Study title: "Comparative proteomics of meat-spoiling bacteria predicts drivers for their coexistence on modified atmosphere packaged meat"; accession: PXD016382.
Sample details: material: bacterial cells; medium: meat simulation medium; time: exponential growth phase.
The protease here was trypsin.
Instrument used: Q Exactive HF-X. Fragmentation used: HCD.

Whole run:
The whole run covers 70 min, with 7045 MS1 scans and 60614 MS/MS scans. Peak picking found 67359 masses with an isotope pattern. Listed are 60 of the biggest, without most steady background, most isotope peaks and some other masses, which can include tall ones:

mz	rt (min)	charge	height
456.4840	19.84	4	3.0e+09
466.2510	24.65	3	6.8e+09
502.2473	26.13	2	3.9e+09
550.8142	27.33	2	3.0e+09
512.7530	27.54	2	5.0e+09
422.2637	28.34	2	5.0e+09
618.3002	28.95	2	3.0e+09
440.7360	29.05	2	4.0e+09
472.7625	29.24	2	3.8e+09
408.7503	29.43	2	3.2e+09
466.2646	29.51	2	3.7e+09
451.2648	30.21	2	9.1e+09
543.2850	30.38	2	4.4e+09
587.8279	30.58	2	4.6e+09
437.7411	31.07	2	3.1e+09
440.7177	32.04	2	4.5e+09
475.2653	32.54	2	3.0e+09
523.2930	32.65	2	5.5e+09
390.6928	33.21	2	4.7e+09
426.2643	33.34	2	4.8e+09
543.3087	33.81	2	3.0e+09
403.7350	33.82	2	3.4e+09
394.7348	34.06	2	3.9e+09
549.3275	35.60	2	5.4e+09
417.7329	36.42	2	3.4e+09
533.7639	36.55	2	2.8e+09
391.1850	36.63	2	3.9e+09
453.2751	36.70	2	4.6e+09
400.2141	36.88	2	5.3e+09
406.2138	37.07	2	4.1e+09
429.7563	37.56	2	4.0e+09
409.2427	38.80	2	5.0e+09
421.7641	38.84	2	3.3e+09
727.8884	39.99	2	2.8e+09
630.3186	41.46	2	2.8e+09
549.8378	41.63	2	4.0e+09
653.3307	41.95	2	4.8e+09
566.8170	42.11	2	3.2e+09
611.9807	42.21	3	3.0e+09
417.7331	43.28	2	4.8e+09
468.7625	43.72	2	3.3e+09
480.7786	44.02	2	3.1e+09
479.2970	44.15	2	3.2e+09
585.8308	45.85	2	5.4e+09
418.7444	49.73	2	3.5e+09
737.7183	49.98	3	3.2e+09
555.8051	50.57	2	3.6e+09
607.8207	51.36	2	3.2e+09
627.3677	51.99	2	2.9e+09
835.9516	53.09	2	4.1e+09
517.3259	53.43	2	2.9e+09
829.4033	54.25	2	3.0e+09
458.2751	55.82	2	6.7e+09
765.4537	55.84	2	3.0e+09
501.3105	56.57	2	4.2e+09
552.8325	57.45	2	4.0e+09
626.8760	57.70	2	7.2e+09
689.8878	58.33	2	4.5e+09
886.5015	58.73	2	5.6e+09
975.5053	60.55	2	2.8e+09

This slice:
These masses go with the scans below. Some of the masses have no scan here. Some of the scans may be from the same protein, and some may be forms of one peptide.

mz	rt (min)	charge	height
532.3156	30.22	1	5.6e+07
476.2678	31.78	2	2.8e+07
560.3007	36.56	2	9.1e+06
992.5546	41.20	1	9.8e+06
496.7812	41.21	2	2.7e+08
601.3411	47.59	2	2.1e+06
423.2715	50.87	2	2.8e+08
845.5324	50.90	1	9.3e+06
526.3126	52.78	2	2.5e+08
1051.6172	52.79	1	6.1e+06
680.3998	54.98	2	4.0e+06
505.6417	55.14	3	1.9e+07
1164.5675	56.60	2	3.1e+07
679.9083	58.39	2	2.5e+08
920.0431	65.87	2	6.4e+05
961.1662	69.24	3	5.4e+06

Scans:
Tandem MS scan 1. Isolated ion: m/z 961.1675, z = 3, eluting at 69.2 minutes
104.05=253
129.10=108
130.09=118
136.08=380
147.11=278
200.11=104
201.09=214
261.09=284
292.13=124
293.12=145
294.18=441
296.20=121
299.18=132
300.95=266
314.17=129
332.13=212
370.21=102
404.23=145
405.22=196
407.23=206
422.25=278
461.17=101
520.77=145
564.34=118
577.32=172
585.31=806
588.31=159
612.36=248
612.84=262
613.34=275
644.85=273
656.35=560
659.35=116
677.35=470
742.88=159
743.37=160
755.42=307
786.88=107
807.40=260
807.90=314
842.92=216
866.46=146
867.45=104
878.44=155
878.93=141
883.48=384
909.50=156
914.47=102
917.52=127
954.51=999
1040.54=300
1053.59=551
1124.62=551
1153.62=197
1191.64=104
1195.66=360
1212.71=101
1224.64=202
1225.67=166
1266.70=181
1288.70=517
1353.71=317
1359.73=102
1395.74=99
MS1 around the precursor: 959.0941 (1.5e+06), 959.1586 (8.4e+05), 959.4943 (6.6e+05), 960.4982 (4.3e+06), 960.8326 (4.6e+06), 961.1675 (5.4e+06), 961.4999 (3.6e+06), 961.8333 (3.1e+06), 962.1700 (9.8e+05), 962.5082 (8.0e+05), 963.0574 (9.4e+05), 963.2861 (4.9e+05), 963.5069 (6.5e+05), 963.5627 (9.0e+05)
Top candidate: ILTHFPEAMLAEMEAAAVAQVAYQFK picked at isotope +2, 0.99
Assignments:
104.05=253 (immonium M)
129.10=108 (y1-H2O)
130.09=118 (y1-NH3)
136.08=380 (immonium Y)
147.11=278 (y1)
200.11=104 (int AQ)
201.09=214 (int EA)
261.09=284 (int EM)
292.13=124 (int YQ)
293.12=145 (unknown)
294.18=441 (y2)
296.20=121 (unknown)
299.18=132 (int VAQ)
300.95=266 (unknown)
314.17=129 (int LAE)
332.13=212 (int EAM)
370.21=102 (int AVAQ)
404.23=145 (y3-H2O)
405.22=196 (y3-NH3)
407.23=206 (unknown)
422.25=278 (y3)
461.17=101 (int AEME)
520.77=145 (b9 2+)
564.34=118 (unknown)
577.32=172 (b10 2+)
585.31=806 (y4)
588.31=159 (unknown)
612.36=248 (b5)
612.84=262 (b11 2+)
613.34=275 (b11 2+ M+1)
644.85=273 (unknown)
656.35=560 (y5)
659.35=116 (unknown)
677.35=470 (b12 2+)
742.88=159 (b13 2+)
743.37=160 (unknown)
755.42=307 (y6)
786.88=107 (unknown)
807.40=260 (b14 2+)
807.90=314 (b14 2+ M+1)
842.92=216 (b15 2+)
866.46=146 (y7-NH3)
867.45=104 (unknown)
878.44=155 (b16 2+)
878.93=141 (unknown)
883.48=384 (y7)
909.50=156 (b8)
914.47=102 (unknown)
917.52=127 (unknown)
954.51=999 (y8)
1040.54=300 (b9)
1053.59=551 (y9)
1124.62=551 (y10)
1153.62=197 (b10)
1191.64=104 (unknown)
1195.66=360 (y11)
1212.71=101 (unknown)
1224.64=202 (unknown)
1225.67=166 (unknown)
1266.70=181 (y12)
1288.70=517 (unknown)
1353.71=317 (b12)
1359.73=102 (unknown)
1395.74=99 (y13)

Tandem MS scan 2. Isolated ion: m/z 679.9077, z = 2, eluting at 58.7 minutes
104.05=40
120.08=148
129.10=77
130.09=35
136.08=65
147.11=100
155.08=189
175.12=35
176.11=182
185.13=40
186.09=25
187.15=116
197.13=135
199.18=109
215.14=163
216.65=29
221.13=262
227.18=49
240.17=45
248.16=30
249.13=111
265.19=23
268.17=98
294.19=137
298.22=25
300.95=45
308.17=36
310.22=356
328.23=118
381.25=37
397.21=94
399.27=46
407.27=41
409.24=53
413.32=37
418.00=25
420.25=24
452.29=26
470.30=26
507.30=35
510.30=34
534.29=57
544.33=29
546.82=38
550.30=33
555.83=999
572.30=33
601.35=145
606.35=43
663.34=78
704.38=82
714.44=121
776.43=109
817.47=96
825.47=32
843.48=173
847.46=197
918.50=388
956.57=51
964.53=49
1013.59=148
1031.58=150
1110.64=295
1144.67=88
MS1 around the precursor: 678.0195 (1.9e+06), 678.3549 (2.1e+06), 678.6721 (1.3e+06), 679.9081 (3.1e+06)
Top candidate: ITLIAALENTATK, 0.99
Assignments:
104.05=40 (unknown)
120.08=148 (unknown)
129.10=77 (y1-H2O)
130.09=35 (y1-NH3)
136.08=65 (unknown)
147.11=100 (y1)
155.08=189 (unknown)
175.12=35 (unknown)
176.11=182 (unknown)
185.13=40 (unknown)
186.09=25 (unknown)
187.15=116 (a2)
197.13=135 (b2-H2O)
199.18=109 (unknown)
215.14=163 (b2)
216.65=29 (unknown)
221.13=262 (unknown)
227.18=49 (unknown)
240.17=45 (unknown)
248.16=30 (y2)
249.13=111 (unknown)
265.19=23 (unknown)
268.17=98 (unknown)
294.19=137 (unknown)
298.22=25 (int LIA)
300.95=45 (unknown)
308.17=36 (unknown)
310.22=356 (b3-H2O)
328.23=118 (b3)
381.25=37 (unknown)
397.21=94 (unknown)
399.27=46 (int TLIA)
407.27=41 (unknown)
409.24=53 (unknown)
413.32=37 (unknown)
418.00=25 (unknown)
420.25=24 (y4)
452.29=26 (unknown)
470.30=26 (unknown)
507.30=35 (y10-H2O 2+)
510.30=34 (unknown)
534.29=57 (y5)
544.33=29 (unknown)
546.82=38 (unknown)
550.30=33 (unknown)
555.83=999 (unknown)
572.30=33 (unknown)
601.35=145 (unknown)
606.35=43 (unknown)
663.34=78 (y6)
704.38=82 (unknown)
714.44=121 (unknown)
776.43=109 (y7)
817.47=96 (unknown)
825.47=32 (unknown)
843.48=173 (unknown)
847.46=197 (y8)
918.50=388 (y9)
956.57=51 (unknown)
964.53=49 (unknown)
1013.59=148 (unknown)
1031.58=150 (y10)
1110.64=295 (unknown)
1144.67=88 (y11)

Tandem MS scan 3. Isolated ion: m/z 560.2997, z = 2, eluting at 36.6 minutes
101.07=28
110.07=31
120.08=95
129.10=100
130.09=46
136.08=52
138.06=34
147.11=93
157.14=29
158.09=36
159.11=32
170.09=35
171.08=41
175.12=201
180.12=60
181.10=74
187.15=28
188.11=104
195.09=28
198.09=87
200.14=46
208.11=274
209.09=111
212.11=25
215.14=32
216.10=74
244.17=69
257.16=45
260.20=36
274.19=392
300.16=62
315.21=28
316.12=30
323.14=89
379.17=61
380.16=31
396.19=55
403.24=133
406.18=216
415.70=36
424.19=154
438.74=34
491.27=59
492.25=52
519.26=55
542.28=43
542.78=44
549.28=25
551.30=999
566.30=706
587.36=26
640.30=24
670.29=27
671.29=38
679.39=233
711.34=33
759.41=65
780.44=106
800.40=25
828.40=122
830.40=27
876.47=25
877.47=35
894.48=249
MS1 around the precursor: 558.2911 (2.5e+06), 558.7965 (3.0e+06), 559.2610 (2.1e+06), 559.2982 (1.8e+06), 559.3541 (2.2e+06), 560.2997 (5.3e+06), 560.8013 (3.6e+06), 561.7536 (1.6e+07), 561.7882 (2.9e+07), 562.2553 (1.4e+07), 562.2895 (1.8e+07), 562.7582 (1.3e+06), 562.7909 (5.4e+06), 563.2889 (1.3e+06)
Top candidate: QPNTIYEVR, 0.99
Assignments:
101.07=28 (a1)
110.07=31 (unknown)
120.08=95 (unknown)
129.10=100 (unknown)
130.09=46 (unknown)
136.08=52 (immonium Y)
138.06=34 (unknown)
147.11=93 (unknown)
157.14=29 (unknown)
158.09=36 (y1-NH3)
159.11=32 (unknown)
170.09=35 (unknown)
171.08=41 (unknown)
175.12=201 (y1)
180.12=60 (unknown)
181.10=74 (unknown)
187.15=28 (int TI-CO)
188.11=104 (int NT-CO)
195.09=28 (unknown)
198.09=87 (int NT-H2O)
200.14=46 (unknown)
208.11=274 (b2-H2O)
209.09=111 (b2-NH3)
212.11=25 (int PN)
215.14=32 (int TI)
216.10=74 (int NT)
244.17=69 (unknown)
257.16=45 (y2-NH3)
260.20=36 (unknown)
274.19=392 (y2)
300.16=62 (unknown)
315.21=28 (unknown)
316.12=30 (unknown)
323.14=89 (b3-NH3)
379.17=61 (unknown)
380.16=31 (unknown)
396.19=55 (unknown)
403.24=133 (y3)
406.18=216 (unknown)
415.70=36 (unknown)
424.19=154 (b4-NH3)
438.74=34 (y7-H2O 2+)
491.27=59 (unknown)
492.25=52 (int NTIY)
519.26=55 (unknown)
542.28=43 (unknown)
542.78=44 (unknown)
549.28=25 (y4-NH3)
551.30=999 (prec-H2O 2+)
566.30=706 (y4)
587.36=26 (unknown)
640.30=24 (unknown)
670.29=27 (unknown)
671.29=38 (unknown)
679.39=233 (y5)
711.34=33 (unknown)
759.41=65 (unknown)
780.44=106 (y6)
800.40=25 (unknown)
828.40=122 (b7-H2O)
830.40=27 (unknown)
876.47=25 (y7-H2O)
877.47=35 (unknown)
894.48=249 (y7)

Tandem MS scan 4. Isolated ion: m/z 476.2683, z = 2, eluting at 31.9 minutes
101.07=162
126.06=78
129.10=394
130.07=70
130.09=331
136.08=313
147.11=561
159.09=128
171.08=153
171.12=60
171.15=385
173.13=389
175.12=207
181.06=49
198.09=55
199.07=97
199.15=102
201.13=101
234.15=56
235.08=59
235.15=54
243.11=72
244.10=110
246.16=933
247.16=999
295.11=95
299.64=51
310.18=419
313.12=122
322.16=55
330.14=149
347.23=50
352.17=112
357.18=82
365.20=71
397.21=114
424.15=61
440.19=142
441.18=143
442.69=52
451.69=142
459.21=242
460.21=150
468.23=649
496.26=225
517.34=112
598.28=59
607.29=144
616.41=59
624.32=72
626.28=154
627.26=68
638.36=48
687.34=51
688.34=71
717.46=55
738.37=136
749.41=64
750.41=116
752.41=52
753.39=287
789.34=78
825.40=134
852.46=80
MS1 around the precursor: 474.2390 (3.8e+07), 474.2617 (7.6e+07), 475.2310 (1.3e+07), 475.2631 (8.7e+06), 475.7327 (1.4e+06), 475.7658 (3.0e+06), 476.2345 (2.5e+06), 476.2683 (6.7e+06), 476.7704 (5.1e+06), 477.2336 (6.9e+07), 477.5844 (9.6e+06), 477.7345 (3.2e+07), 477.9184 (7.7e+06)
Top candidate: VVDQIYSK, 0.99
Assignments:
101.07=162 (immonium Q)
126.06=78 (unknown)
129.10=394 (y1-H2O)
130.07=70 (unknown)
130.09=331 (y1-NH3)
136.08=313 (immonium Y)
147.11=561 (y1)
159.09=128 (unknown)
171.08=153 (unknown)
171.12=60 (unknown)
171.15=385 (a2)
173.13=389 (unknown)
175.12=207 (unknown)
181.06=49 (unknown)
198.09=55 (unknown)
199.07=97 (unknown)
199.15=102 (b2)
201.13=101 (unknown)
234.15=56 (y2)
235.08=59 (unknown)
235.15=54 (unknown)
243.11=72 (unknown)
244.10=110 (unknown)
246.16=933 (unknown)
247.16=999 (unknown)
295.11=95 (unknown)
299.64=51 (unknown)
310.18=419 (unknown)
313.12=122 (unknown)
322.16=55 (unknown)
330.14=149 (unknown)
347.23=50 (unknown)
352.17=112 (unknown)
357.18=82 (int DQI)
365.20=71 (unknown)
397.21=114 (y3)
424.15=61 (unknown)
440.19=142 (unknown)
441.18=143 (unknown)
442.69=52 (unknown)
451.69=142 (unknown)
459.21=242 (unknown)
460.21=150 (unknown)
468.23=649 (unknown)
496.26=225 (unknown)
517.34=112 (unknown)
598.28=59 (unknown)
607.29=144 (unknown)
616.41=59 (unknown)
624.32=72 (unknown)
626.28=154 (unknown)
627.26=68 (unknown)
638.36=48 (y5)
687.34=51 (unknown)
688.34=71 (unknown)
717.46=55 (unknown)
738.37=136 (unknown)
749.41=64 (unknown)
750.41=116 (unknown)
752.41=52 (unknown)
753.39=287 (y6)
789.34=78 (unknown)
825.40=134 (unknown)
852.46=80 (y7)

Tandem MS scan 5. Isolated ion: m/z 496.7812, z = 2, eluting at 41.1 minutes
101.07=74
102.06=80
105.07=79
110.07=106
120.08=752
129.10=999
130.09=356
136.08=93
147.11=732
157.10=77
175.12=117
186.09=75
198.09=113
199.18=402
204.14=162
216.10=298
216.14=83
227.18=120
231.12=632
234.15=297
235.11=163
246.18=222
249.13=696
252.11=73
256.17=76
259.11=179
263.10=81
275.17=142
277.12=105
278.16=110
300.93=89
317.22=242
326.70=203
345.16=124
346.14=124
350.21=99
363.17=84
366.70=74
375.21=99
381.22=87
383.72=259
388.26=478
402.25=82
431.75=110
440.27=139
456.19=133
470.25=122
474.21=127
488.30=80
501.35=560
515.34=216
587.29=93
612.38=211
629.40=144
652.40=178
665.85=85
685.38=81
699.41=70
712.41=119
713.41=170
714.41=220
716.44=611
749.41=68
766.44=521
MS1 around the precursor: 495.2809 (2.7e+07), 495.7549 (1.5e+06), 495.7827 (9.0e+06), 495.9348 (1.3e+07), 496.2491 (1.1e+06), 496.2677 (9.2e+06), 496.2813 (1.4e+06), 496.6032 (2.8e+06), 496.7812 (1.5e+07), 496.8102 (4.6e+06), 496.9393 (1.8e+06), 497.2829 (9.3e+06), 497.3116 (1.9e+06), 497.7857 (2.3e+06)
Top candidate: EFSQLAAVK, 0.99
Assignments:
101.07=74 (immonium Q)
102.06=80 (a1)
105.07=79 (unknown)
110.07=106 (unknown)
120.08=752 (immonium F)
129.10=999 (y1-H2O)
130.09=356 (y1-NH3)
136.08=93 (unknown)
147.11=732 (y1)
157.10=77 (unknown)
175.12=117 (unknown)
186.09=75 (unknown)
198.09=113 (int SQ-H2O)
199.18=402 (unknown)
204.14=162 (unknown)
216.10=298 (int SQ)
216.14=83 (unknown)
227.18=120 (unknown)
231.12=632 (unknown)
234.15=297 (unknown)
235.11=163 (int FS)
246.18=222 (y2)
249.13=696 (a2)
252.11=73 (unknown)
256.17=76 (int LAA)
259.11=179 (b2-H2O)
263.10=81 (unknown)
275.17=142 (unknown)
277.12=105 (b2)
278.16=110 (unknown)
300.93=89 (unknown)
317.22=242 (y3)
326.70=203 (unknown)
345.16=124 (int FSQ-H2O)
346.14=124 (b3-H2O)
350.21=99 (y7-NH3 2+)
363.17=84 (int FSQ)
366.70=74 (unknown)
375.21=99 (unknown)
381.22=87 (unknown)
383.72=259 (unknown)
388.26=478 (y4)
402.25=82 (unknown)
431.75=110 (unknown)
440.27=139 (unknown)
456.19=133 (unknown)
470.25=122 (unknown)
474.21=127 (b4-H2O)
488.30=80 (unknown)
501.35=560 (y5)
515.34=216 (unknown)
587.29=93 (b5-H2O)
612.38=211 (y6-NH3)
629.40=144 (y6)
652.40=178 (unknown)
665.85=85 (unknown)
685.38=81 (unknown)
699.41=70 (y7-NH3)
712.41=119 (unknown)
713.41=170 (unknown)
714.41=220 (unknown)
716.44=611 (y7)
749.41=68 (unknown)
766.44=521 (unknown)

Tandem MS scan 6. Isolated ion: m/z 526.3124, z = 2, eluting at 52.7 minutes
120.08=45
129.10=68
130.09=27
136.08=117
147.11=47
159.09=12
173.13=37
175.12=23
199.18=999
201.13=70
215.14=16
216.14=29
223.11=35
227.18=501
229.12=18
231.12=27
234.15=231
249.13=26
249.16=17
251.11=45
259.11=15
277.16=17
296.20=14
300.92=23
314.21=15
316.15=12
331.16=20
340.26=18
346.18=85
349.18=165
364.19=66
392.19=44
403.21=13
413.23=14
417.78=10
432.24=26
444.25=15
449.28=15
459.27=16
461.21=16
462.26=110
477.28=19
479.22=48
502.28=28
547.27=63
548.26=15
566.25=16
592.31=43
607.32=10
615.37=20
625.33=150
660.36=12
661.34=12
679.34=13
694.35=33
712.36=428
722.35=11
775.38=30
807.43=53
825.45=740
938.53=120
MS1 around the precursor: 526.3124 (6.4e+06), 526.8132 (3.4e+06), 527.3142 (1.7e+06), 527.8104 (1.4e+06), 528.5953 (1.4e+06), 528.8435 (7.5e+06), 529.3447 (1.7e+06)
Top candidate: LLLSYLDSK, 0.99
Assignments:
120.08=45 (unknown)
129.10=68 (y1-H2O)
130.09=27 (y1-NH3)
136.08=117 (immonium Y)
147.11=47 (y1)
159.09=12 (unknown)
173.13=37 (int LS-CO)
175.12=23 (unknown)
199.18=999 (a2)
201.13=70 (int LS)
215.14=16 (unknown)
216.14=29 (y2-H2O)
223.11=35 (int SY-CO)
227.18=501 (b2)
229.12=18 (int LD)
231.12=27 (unknown)
234.15=231 (y2)
249.13=26 (unknown)
249.16=17 (int YL-CO)
251.11=45 (int SY)
259.11=15 (unknown)
277.16=17 (int YL)
296.20=14 (int LLS-H2O)
300.92=23 (unknown)
314.21=15 (int LLS)
316.15=12 (int LDS)
331.16=20 (y3-H2O)
340.26=18 (b3)
346.18=85 (int LSY-H2O)
349.18=165 (y3)
364.19=66 (int LSY)
392.19=44 (int YLD)
403.21=13 (unknown)
413.23=14 (unknown)
417.78=10 (unknown)
432.24=26 (unknown)
444.25=15 (y4-H2O)
449.28=15 (unknown)
459.27=16 (unknown)
461.21=16 (unknown)
462.26=110 (y4)
477.28=19 (int LLSY)
479.22=48 (int SYLD)
502.28=28 (unknown)
547.27=63 (unknown)
548.26=15 (unknown)
566.25=16 (unknown)
592.31=43 (unknown)
607.32=10 (unknown)
615.37=20 (unknown)
625.33=150 (y5)
660.36=12 (unknown)
661.34=12 (unknown)
679.34=13 (unknown)
694.35=33 (y6-H2O)
712.36=428 (y6)
722.35=11 (unknown)
775.38=30 (unknown)
807.43=53 (y7-H2O)
825.45=740 (y7)
938.53=120 (y8)

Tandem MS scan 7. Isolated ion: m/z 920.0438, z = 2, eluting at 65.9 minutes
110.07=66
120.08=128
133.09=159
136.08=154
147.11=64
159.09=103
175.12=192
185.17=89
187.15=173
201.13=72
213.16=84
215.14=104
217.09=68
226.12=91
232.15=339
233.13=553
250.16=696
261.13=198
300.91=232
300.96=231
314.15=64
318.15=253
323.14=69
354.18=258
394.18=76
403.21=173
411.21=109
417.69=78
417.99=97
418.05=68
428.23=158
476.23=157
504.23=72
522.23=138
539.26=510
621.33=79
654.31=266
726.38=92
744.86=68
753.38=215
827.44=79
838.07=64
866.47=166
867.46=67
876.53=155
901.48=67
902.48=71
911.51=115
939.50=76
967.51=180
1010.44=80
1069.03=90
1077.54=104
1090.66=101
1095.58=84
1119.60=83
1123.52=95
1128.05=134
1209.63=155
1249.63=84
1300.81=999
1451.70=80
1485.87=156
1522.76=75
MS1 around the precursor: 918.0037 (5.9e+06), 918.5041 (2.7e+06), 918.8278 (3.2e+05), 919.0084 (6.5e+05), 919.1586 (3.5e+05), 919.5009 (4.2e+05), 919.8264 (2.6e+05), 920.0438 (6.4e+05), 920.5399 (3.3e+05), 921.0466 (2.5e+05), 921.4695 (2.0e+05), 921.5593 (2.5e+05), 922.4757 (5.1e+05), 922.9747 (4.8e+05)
Top candidate: unassigned

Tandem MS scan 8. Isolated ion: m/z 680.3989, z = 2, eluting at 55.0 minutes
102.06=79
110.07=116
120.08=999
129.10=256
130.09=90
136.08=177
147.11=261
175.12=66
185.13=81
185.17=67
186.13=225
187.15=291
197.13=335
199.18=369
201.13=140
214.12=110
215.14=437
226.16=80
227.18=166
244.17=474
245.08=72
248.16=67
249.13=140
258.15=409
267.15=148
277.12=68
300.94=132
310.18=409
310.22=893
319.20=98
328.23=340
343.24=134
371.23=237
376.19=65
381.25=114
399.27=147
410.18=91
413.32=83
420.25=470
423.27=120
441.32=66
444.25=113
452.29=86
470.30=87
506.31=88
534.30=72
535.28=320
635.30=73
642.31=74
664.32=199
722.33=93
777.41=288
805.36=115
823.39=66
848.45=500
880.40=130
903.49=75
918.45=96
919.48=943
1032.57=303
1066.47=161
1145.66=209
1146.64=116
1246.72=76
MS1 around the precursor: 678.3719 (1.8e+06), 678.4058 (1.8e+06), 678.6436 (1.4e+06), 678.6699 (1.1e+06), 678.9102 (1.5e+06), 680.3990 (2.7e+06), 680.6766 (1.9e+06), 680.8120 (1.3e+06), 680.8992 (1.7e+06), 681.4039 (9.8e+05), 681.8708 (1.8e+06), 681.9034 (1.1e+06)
Against scan 2, this peptide measures about 0.98 Da heavier. Shared peaks include that scan's b2, b3, y1, y2 and y4. Shifted by that mass: scan 2's y5 to 535.28, y6 to 664.32, y7 to 777.41, y8 to 848.45, y9 to 919.48.
Top candidate: ITLIAALEN(deam)TATK, 0.99
Assignments:
102.06=79 (immonium E)
110.07=116 (unknown)
120.08=999 (unknown)
129.10=256 (y1-H2O)
130.09=90 (y1-NH3)
136.08=177 (unknown)
147.11=261 (y1)
175.12=66 (unknown)
185.13=81 (int IA)
185.17=67 (unknown)
186.13=225 (unknown)
187.15=291 (a2)
197.13=335 (b2-H2O)
199.18=369 (int LI-CO)
201.13=140 (unknown)
214.12=110 (unknown)
215.14=437 (b2)
226.16=80 (unknown)
227.18=166 (int LI)
244.17=474 (unknown)
245.08=72 (int EN(deam))
248.16=67 (y2)
249.13=140 (unknown)
258.15=409 (unknown)
267.15=148 (unknown)
277.12=68 (unknown)
300.94=132 (unknown)
310.18=409 (unknown)
310.22=893 (b3-H2O)
319.20=98 (y3)
328.23=340 (b3)
343.24=134 (unknown)
371.23=237 (unknown)
376.19=65 (unknown)
381.25=114 (unknown)
399.27=147 (int TLIA)
410.18=91 (unknown)
413.32=83 (a4)
420.25=470 (y4)
423.27=120 (unknown)
441.32=66 (b4)
444.25=113 (unknown)
452.29=86 (unknown)
470.30=87 (unknown)
506.31=88 (unknown)
534.30=72 (unknown)
535.28=320 (y5)
635.30=73 (unknown)
642.31=74 (unknown)
664.32=199 (y6)
722.33=93 (unknown)
777.41=288 (y7)
805.36=115 (unknown)
823.39=66 (unknown)
848.45=500 (y8)
880.40=130 (unknown)
903.49=75 (unknown)
918.45=96 (unknown)
919.48=943 (y9)
1032.57=303 (y10)
1066.47=161 (unknown)
1145.66=209 (y11)
1146.64=116 (unknown)
1246.72=76 (y12)

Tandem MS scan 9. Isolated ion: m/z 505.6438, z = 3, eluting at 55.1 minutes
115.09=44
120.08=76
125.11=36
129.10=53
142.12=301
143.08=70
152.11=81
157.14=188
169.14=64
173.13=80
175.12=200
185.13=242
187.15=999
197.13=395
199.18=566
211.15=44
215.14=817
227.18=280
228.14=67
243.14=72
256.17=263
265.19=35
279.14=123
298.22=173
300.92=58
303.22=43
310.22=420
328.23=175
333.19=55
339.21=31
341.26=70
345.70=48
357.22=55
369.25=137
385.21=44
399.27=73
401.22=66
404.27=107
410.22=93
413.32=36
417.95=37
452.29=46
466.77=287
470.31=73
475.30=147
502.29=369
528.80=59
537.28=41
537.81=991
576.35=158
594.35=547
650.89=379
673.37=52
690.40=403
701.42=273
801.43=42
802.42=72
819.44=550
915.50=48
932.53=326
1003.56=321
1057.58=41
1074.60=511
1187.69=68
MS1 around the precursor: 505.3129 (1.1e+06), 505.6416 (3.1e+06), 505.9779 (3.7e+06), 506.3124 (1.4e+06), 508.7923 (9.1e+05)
Against scan 2, this peptide measures about 156.11 Da heavier. The peaks in common include that scan's b2 and b3. Shifted by that mass: that scan's y1 to 303.22 (y2 here), y2 to 404.27 (y3 here), y4 to 576.35 (y5 here), y5 to 690.40 (y6 here), y6 to 819.44 (y7 here).
Top candidate: ITLIAALENTATKR, 0.99
Assignments:
115.09=44 (int AA-CO)
120.08=76 (unknown)
125.11=36 (unknown)
129.10=53 (unknown)
142.12=301 (unknown)
143.08=70 (int AA)
152.11=81 (unknown)
157.14=188 (int IA-CO)
169.14=64 (unknown)
173.13=80 (unknown)
175.12=200 (y1)
185.13=242 (int IA)
187.15=999 (a2)
197.13=395 (b2-H2O)
199.18=566 (int LI-CO)
211.15=44 (unknown)
215.14=817 (b2)
227.18=280 (int LI)
228.14=67 (unknown)
243.14=72 (int LE)
256.17=263 (int IAA)
265.19=35 (unknown)
279.14=123 (unknown)
298.22=173 (int LIA)
300.92=58 (unknown)
303.22=43 (y2)
310.22=420 (b3-H2O)
328.23=175 (b3)
333.19=55 (unknown)
339.21=31 (unknown)
341.26=70 (unknown)
345.70=48 (y6 2+)
357.22=55 (unknown)
369.25=137 (int LIAA)
385.21=44 (int AALE)
399.27=73 (int TLIA)
401.22=66 (y7-H2O 2+)
404.27=107 (y3)
410.22=93 (y7 2+)
413.32=36 (unknown)
417.95=37 (unknown)
452.29=46 (unknown)
466.77=287 (y8 2+)
470.31=73 (unknown)
475.30=147 (y4)
502.29=369 (y9 2+)
528.80=59 (y10-H2O 2+)
537.28=41 (unknown)
537.81=991 (y10 2+)
576.35=158 (y5)
594.35=547 (y11 2+)
650.89=379 (y12 2+)
673.37=52 (y6-NH3)
690.40=403 (y6)
701.42=273 (y13 2+)
801.43=42 (y7-H2O)
802.42=72 (y7-NH3)
819.44=550 (y7)
915.50=48 (y8-NH3)
932.53=326 (y8)
1003.56=321 (y9)
1057.58=41 (y10-NH3)
1074.60=511 (y10)
1187.69=68 (y11)

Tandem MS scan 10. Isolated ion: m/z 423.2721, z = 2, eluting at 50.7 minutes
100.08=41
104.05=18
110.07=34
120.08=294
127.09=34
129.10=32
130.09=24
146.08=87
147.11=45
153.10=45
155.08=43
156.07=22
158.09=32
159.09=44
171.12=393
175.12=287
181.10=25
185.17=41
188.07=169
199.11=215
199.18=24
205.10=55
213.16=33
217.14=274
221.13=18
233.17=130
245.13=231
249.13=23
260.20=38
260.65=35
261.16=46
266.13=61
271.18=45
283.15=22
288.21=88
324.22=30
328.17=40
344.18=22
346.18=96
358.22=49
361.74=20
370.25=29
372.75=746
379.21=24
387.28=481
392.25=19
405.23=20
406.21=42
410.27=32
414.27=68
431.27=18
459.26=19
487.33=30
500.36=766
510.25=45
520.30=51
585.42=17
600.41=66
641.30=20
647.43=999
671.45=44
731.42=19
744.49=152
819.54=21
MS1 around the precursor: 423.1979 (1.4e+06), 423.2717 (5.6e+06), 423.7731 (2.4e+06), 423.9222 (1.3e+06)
Top candidate: TPFIVLR, 0.99
Assignments:
100.08=41 (unknown)
104.05=18 (unknown)
110.07=34 (unknown)
120.08=294 (immonium F)
127.09=34 (unknown)
129.10=32 (unknown)
130.09=24 (unknown)
146.08=87 (unknown)
147.11=45 (unknown)
153.10=45 (unknown)
155.08=43 (unknown)
156.07=22 (unknown)
158.09=32 (y1-NH3)
159.09=44 (unknown)
171.12=393 (a2)
175.12=287 (y1)
181.10=25 (b2-H2O)
185.17=41 (int IV-CO)
188.07=169 (unknown)
199.11=215 (b2)
199.18=24 (unknown)
205.10=55 (unknown)
213.16=33 (int IV)
217.14=274 (int PF-CO)
221.13=18 (unknown)
233.17=130 (int FI-CO)
245.13=231 (int PF)
249.13=23 (unknown)
260.20=38 (unknown)
260.65=35 (unknown)
261.16=46 (int FI)
266.13=61 (unknown)
271.18=45 (y2-NH3)
283.15=22 (unknown)
288.21=88 (y2)
324.22=30 (y5 2+)
328.17=40 (b3-H2O)
344.18=22 (unknown)
346.18=96 (b3)
358.22=49 (int PFI)
361.74=20 (unknown)
370.25=29 (y3-NH3)
372.75=746 (y6 2+)
379.21=24 (unknown)
387.28=481 (y3)
392.25=19 (unknown)
405.23=20 (unknown)
406.21=42 (unknown)
410.27=32 (unknown)
414.27=68 (prec-H2O 2+)
431.27=18 (a4)
459.26=19 (b4)
487.33=30 (unknown)
500.36=766 (y4)
510.25=45 (unknown)
520.30=51 (unknown)
585.42=17 (unknown)
600.41=66 (unknown)
641.30=20 (unknown)
647.43=999 (y5)
671.45=44 (unknown)
731.42=19 (unknown)
744.49=152 (y6)
819.54=21 (unknown)

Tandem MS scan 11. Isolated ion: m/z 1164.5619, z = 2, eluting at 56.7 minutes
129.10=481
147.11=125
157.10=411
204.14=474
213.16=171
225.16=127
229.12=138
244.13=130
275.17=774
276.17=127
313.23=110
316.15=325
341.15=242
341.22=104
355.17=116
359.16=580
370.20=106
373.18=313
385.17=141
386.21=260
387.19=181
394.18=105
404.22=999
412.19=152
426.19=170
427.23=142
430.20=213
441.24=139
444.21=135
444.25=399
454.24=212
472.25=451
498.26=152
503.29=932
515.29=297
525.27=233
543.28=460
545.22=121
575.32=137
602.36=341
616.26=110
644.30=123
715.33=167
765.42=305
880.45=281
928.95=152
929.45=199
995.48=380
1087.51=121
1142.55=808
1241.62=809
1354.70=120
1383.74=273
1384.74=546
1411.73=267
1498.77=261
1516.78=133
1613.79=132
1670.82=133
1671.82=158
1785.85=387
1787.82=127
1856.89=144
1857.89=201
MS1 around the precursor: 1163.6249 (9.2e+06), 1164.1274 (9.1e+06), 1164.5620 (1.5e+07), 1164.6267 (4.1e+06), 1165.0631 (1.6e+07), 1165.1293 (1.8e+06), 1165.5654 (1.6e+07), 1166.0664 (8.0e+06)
Top candidate: GVSDLAN(deam)GDSGIVFDDYVVEAGK, 0.95
Assignments:
129.10=481 (a2)
147.11=125 (y1)
157.10=411 (b2)
204.14=474 (y2)
213.16=171 (int IV)
225.16=127 (unknown)
229.12=138 (int DL)
244.13=130 (b3)
275.17=774 (y3)
276.17=127 (unknown)
313.23=110 (unknown)
316.15=325 (int SDL)
341.15=242 (b4-H2O)
341.22=104 (unknown)
355.17=116 (unknown)
359.16=580 (b4)
370.20=106 (unknown)
373.18=313 (int DSGI)
385.17=141 (unknown)
386.21=260 (y4-H2O)
387.19=181 (y4-NH3)
394.18=105 (unknown)
404.22=999 (y4)
412.19=152 (unknown)
426.19=170 (unknown)
427.23=142 (unknown)
430.20=213 (unknown)
441.24=139 (unknown)
444.21=135 (unknown)
444.25=399 (a5)
454.24=212 (b5-H2O)
472.25=451 (b5)
498.26=152 (unknown)
503.29=932 (y5)
515.29=297 (a6)
525.27=233 (b6-H2O)
543.28=460 (b6)
545.22=121 (unknown)
575.32=137 (unknown)
602.36=341 (y6)
616.26=110 (unknown)
644.30=123 (unknown)
715.33=167 (b8)
765.42=305 (y7)
880.45=281 (y8)
928.95=152 (y18 2+)
929.45=199 (y18 2+ M+1)
995.48=380 (y9)
1087.51=121 (b12)
1142.55=808 (y10)
1241.62=809 (y11)
1354.70=120 (y12)
1383.74=273 (unknown)
1384.74=546 (unknown)
1411.73=267 (y13)
1498.77=261 (y14)
1516.78=133 (unknown)
1613.79=132 (y15)
1670.82=133 (y16)
1671.82=158 (y16 M+1)
1785.85=387 (y17)
1787.82=127 (unknown)
1856.89=144 (y18)
1857.89=201 (y18 M+1)

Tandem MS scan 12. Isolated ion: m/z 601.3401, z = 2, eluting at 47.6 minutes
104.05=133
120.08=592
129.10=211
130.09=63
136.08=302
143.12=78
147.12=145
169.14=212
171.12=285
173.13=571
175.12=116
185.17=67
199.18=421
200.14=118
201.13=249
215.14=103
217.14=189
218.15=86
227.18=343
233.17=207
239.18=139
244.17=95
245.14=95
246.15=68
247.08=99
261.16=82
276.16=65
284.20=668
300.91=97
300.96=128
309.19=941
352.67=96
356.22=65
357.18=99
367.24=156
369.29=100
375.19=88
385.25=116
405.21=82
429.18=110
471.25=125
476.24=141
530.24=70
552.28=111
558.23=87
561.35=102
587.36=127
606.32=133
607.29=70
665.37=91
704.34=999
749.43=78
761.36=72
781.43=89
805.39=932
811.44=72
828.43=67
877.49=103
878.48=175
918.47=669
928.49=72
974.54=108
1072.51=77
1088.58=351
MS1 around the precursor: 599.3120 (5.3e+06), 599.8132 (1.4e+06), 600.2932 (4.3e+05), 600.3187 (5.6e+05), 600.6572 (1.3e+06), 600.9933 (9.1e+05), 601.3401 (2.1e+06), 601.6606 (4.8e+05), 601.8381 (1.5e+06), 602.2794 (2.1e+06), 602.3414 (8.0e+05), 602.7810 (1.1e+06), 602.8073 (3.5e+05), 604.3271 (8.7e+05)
Top candidate: IGIITPMAEEK, 0.90
Assignments:
104.05=133 (immonium M)
120.08=592 (unknown)
129.10=211 (y1-H2O)
130.09=63 (y1-NH3)
136.08=302 (unknown)
143.12=78 (a2)
147.12=145 (y1)
169.14=212 (unknown)
171.12=285 (b2)
173.13=571 (unknown)
175.12=116 (unknown)
185.17=67 (unknown)
199.18=421 (unknown)
200.14=118 (unknown)
201.13=249 (unknown)
215.14=103 (unknown)
217.14=189 (unknown)
218.15=86 (unknown)
227.18=343 (unknown)
233.17=207 (unknown)
239.18=139 (unknown)
244.17=95 (unknown)
245.14=95 (unknown)
246.15=68 (unknown)
247.08=99 (unknown)
261.16=82 (unknown)
276.16=65 (y2)
284.20=668 (b3)
300.91=97 (unknown)
300.96=128 (unknown)
309.19=941 (unknown)
352.67=96 (y6 2+)
356.22=65 (unknown)
357.18=99 (unknown)
367.24=156 (unknown)
369.29=100 (unknown)
375.19=88 (unknown)
385.25=116 (int GIIT)
405.21=82 (y3)
429.18=110 (int PMAE)
471.25=125 (unknown)
476.24=141 (y4)
530.24=70 (unknown)
552.28=111 (unknown)
558.23=87 (int PMAEE)
561.35=102 (unknown)
587.36=127 (unknown)
606.32=133 (unknown)
607.29=70 (unknown)
665.37=91 (unknown)
704.34=999 (y6)
749.43=78 (unknown)
761.36=72 (unknown)
781.43=89 (unknown)
805.39=932 (y7)
811.44=72 (unknown)
828.43=67 (unknown)
877.49=103 (unknown)
878.48=175 (unknown)
918.47=669 (y8)
928.49=72 (unknown)
974.54=108 (unknown)
1072.51=77 (unknown)
1088.58=351 (y10)

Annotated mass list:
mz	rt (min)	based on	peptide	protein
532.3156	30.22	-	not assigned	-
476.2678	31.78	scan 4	VVDQIYSK	Uncharacterized protein (A0ABP2B8N6)
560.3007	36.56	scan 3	QPNTIYEVR	Uncharacterized protein (A0ABP2B8N6)
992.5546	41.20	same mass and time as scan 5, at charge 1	EFSQLAAVK	adenosylhomocysteine nucleosidase (A0ABM9V211)
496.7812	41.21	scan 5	EFSQLAAVK	adenosylhomocysteine nucleosidase (A0ABM9V211)
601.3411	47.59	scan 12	IGIITPMAEEK	adenosylhomocysteine nucleosidase (A0ABM9V211)
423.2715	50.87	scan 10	TPFIVLR	adenosylhomocysteine nucleosidase (A0ABM9V211)
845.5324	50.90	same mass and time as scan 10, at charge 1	TPFIVLR	adenosylhomocysteine nucleosidase (A0ABM9V211)
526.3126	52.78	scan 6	LLLSYLDSK	adenosylhomocysteine nucleosidase (A0ABM9V211)
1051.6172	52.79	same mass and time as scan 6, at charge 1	LLLSYLDSK	adenosylhomocysteine nucleosidase (A0ABM9V211)
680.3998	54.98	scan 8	ITLIAALEN(deam)TATK	adenosylhomocysteine nucleosidase (A0ABM9V211)
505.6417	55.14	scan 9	ITLIAALENTATKR	adenosylhomocysteine nucleosidase (A0ABM9V211)
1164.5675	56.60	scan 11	GVSDLAN(deam)GDSGIVFDDYVVEAGK	adenosylhomocysteine nucleosidase (A0ABM9V211)
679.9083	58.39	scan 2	ITLIAALENTATK	adenosylhomocysteine nucleosidase (A0ABM9V211)
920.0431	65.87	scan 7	not assigned	-
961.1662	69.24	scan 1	ILTHFPEAMLAEMEAAAVAQVAYQFK picked at isotope +2	adenosylhomocysteine nucleosidase (A0ABM9V211)

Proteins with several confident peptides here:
- Scans 1, 2, 5, 6, 8, 9, 10, 11 and 12: 8 peptides of adenosylhomocysteine nucleosidase (C122C_0345, A0ABM9V211). These scans cover residues 3-27, 128-136, 155-210 and 215-223 of its 224 residues.
- Scans 3 and 4: 2 peptides of Uncharacterized protein (C122C_0118, A0ABP2B8N6). These scans cover residues 18-34 of its 86 residues.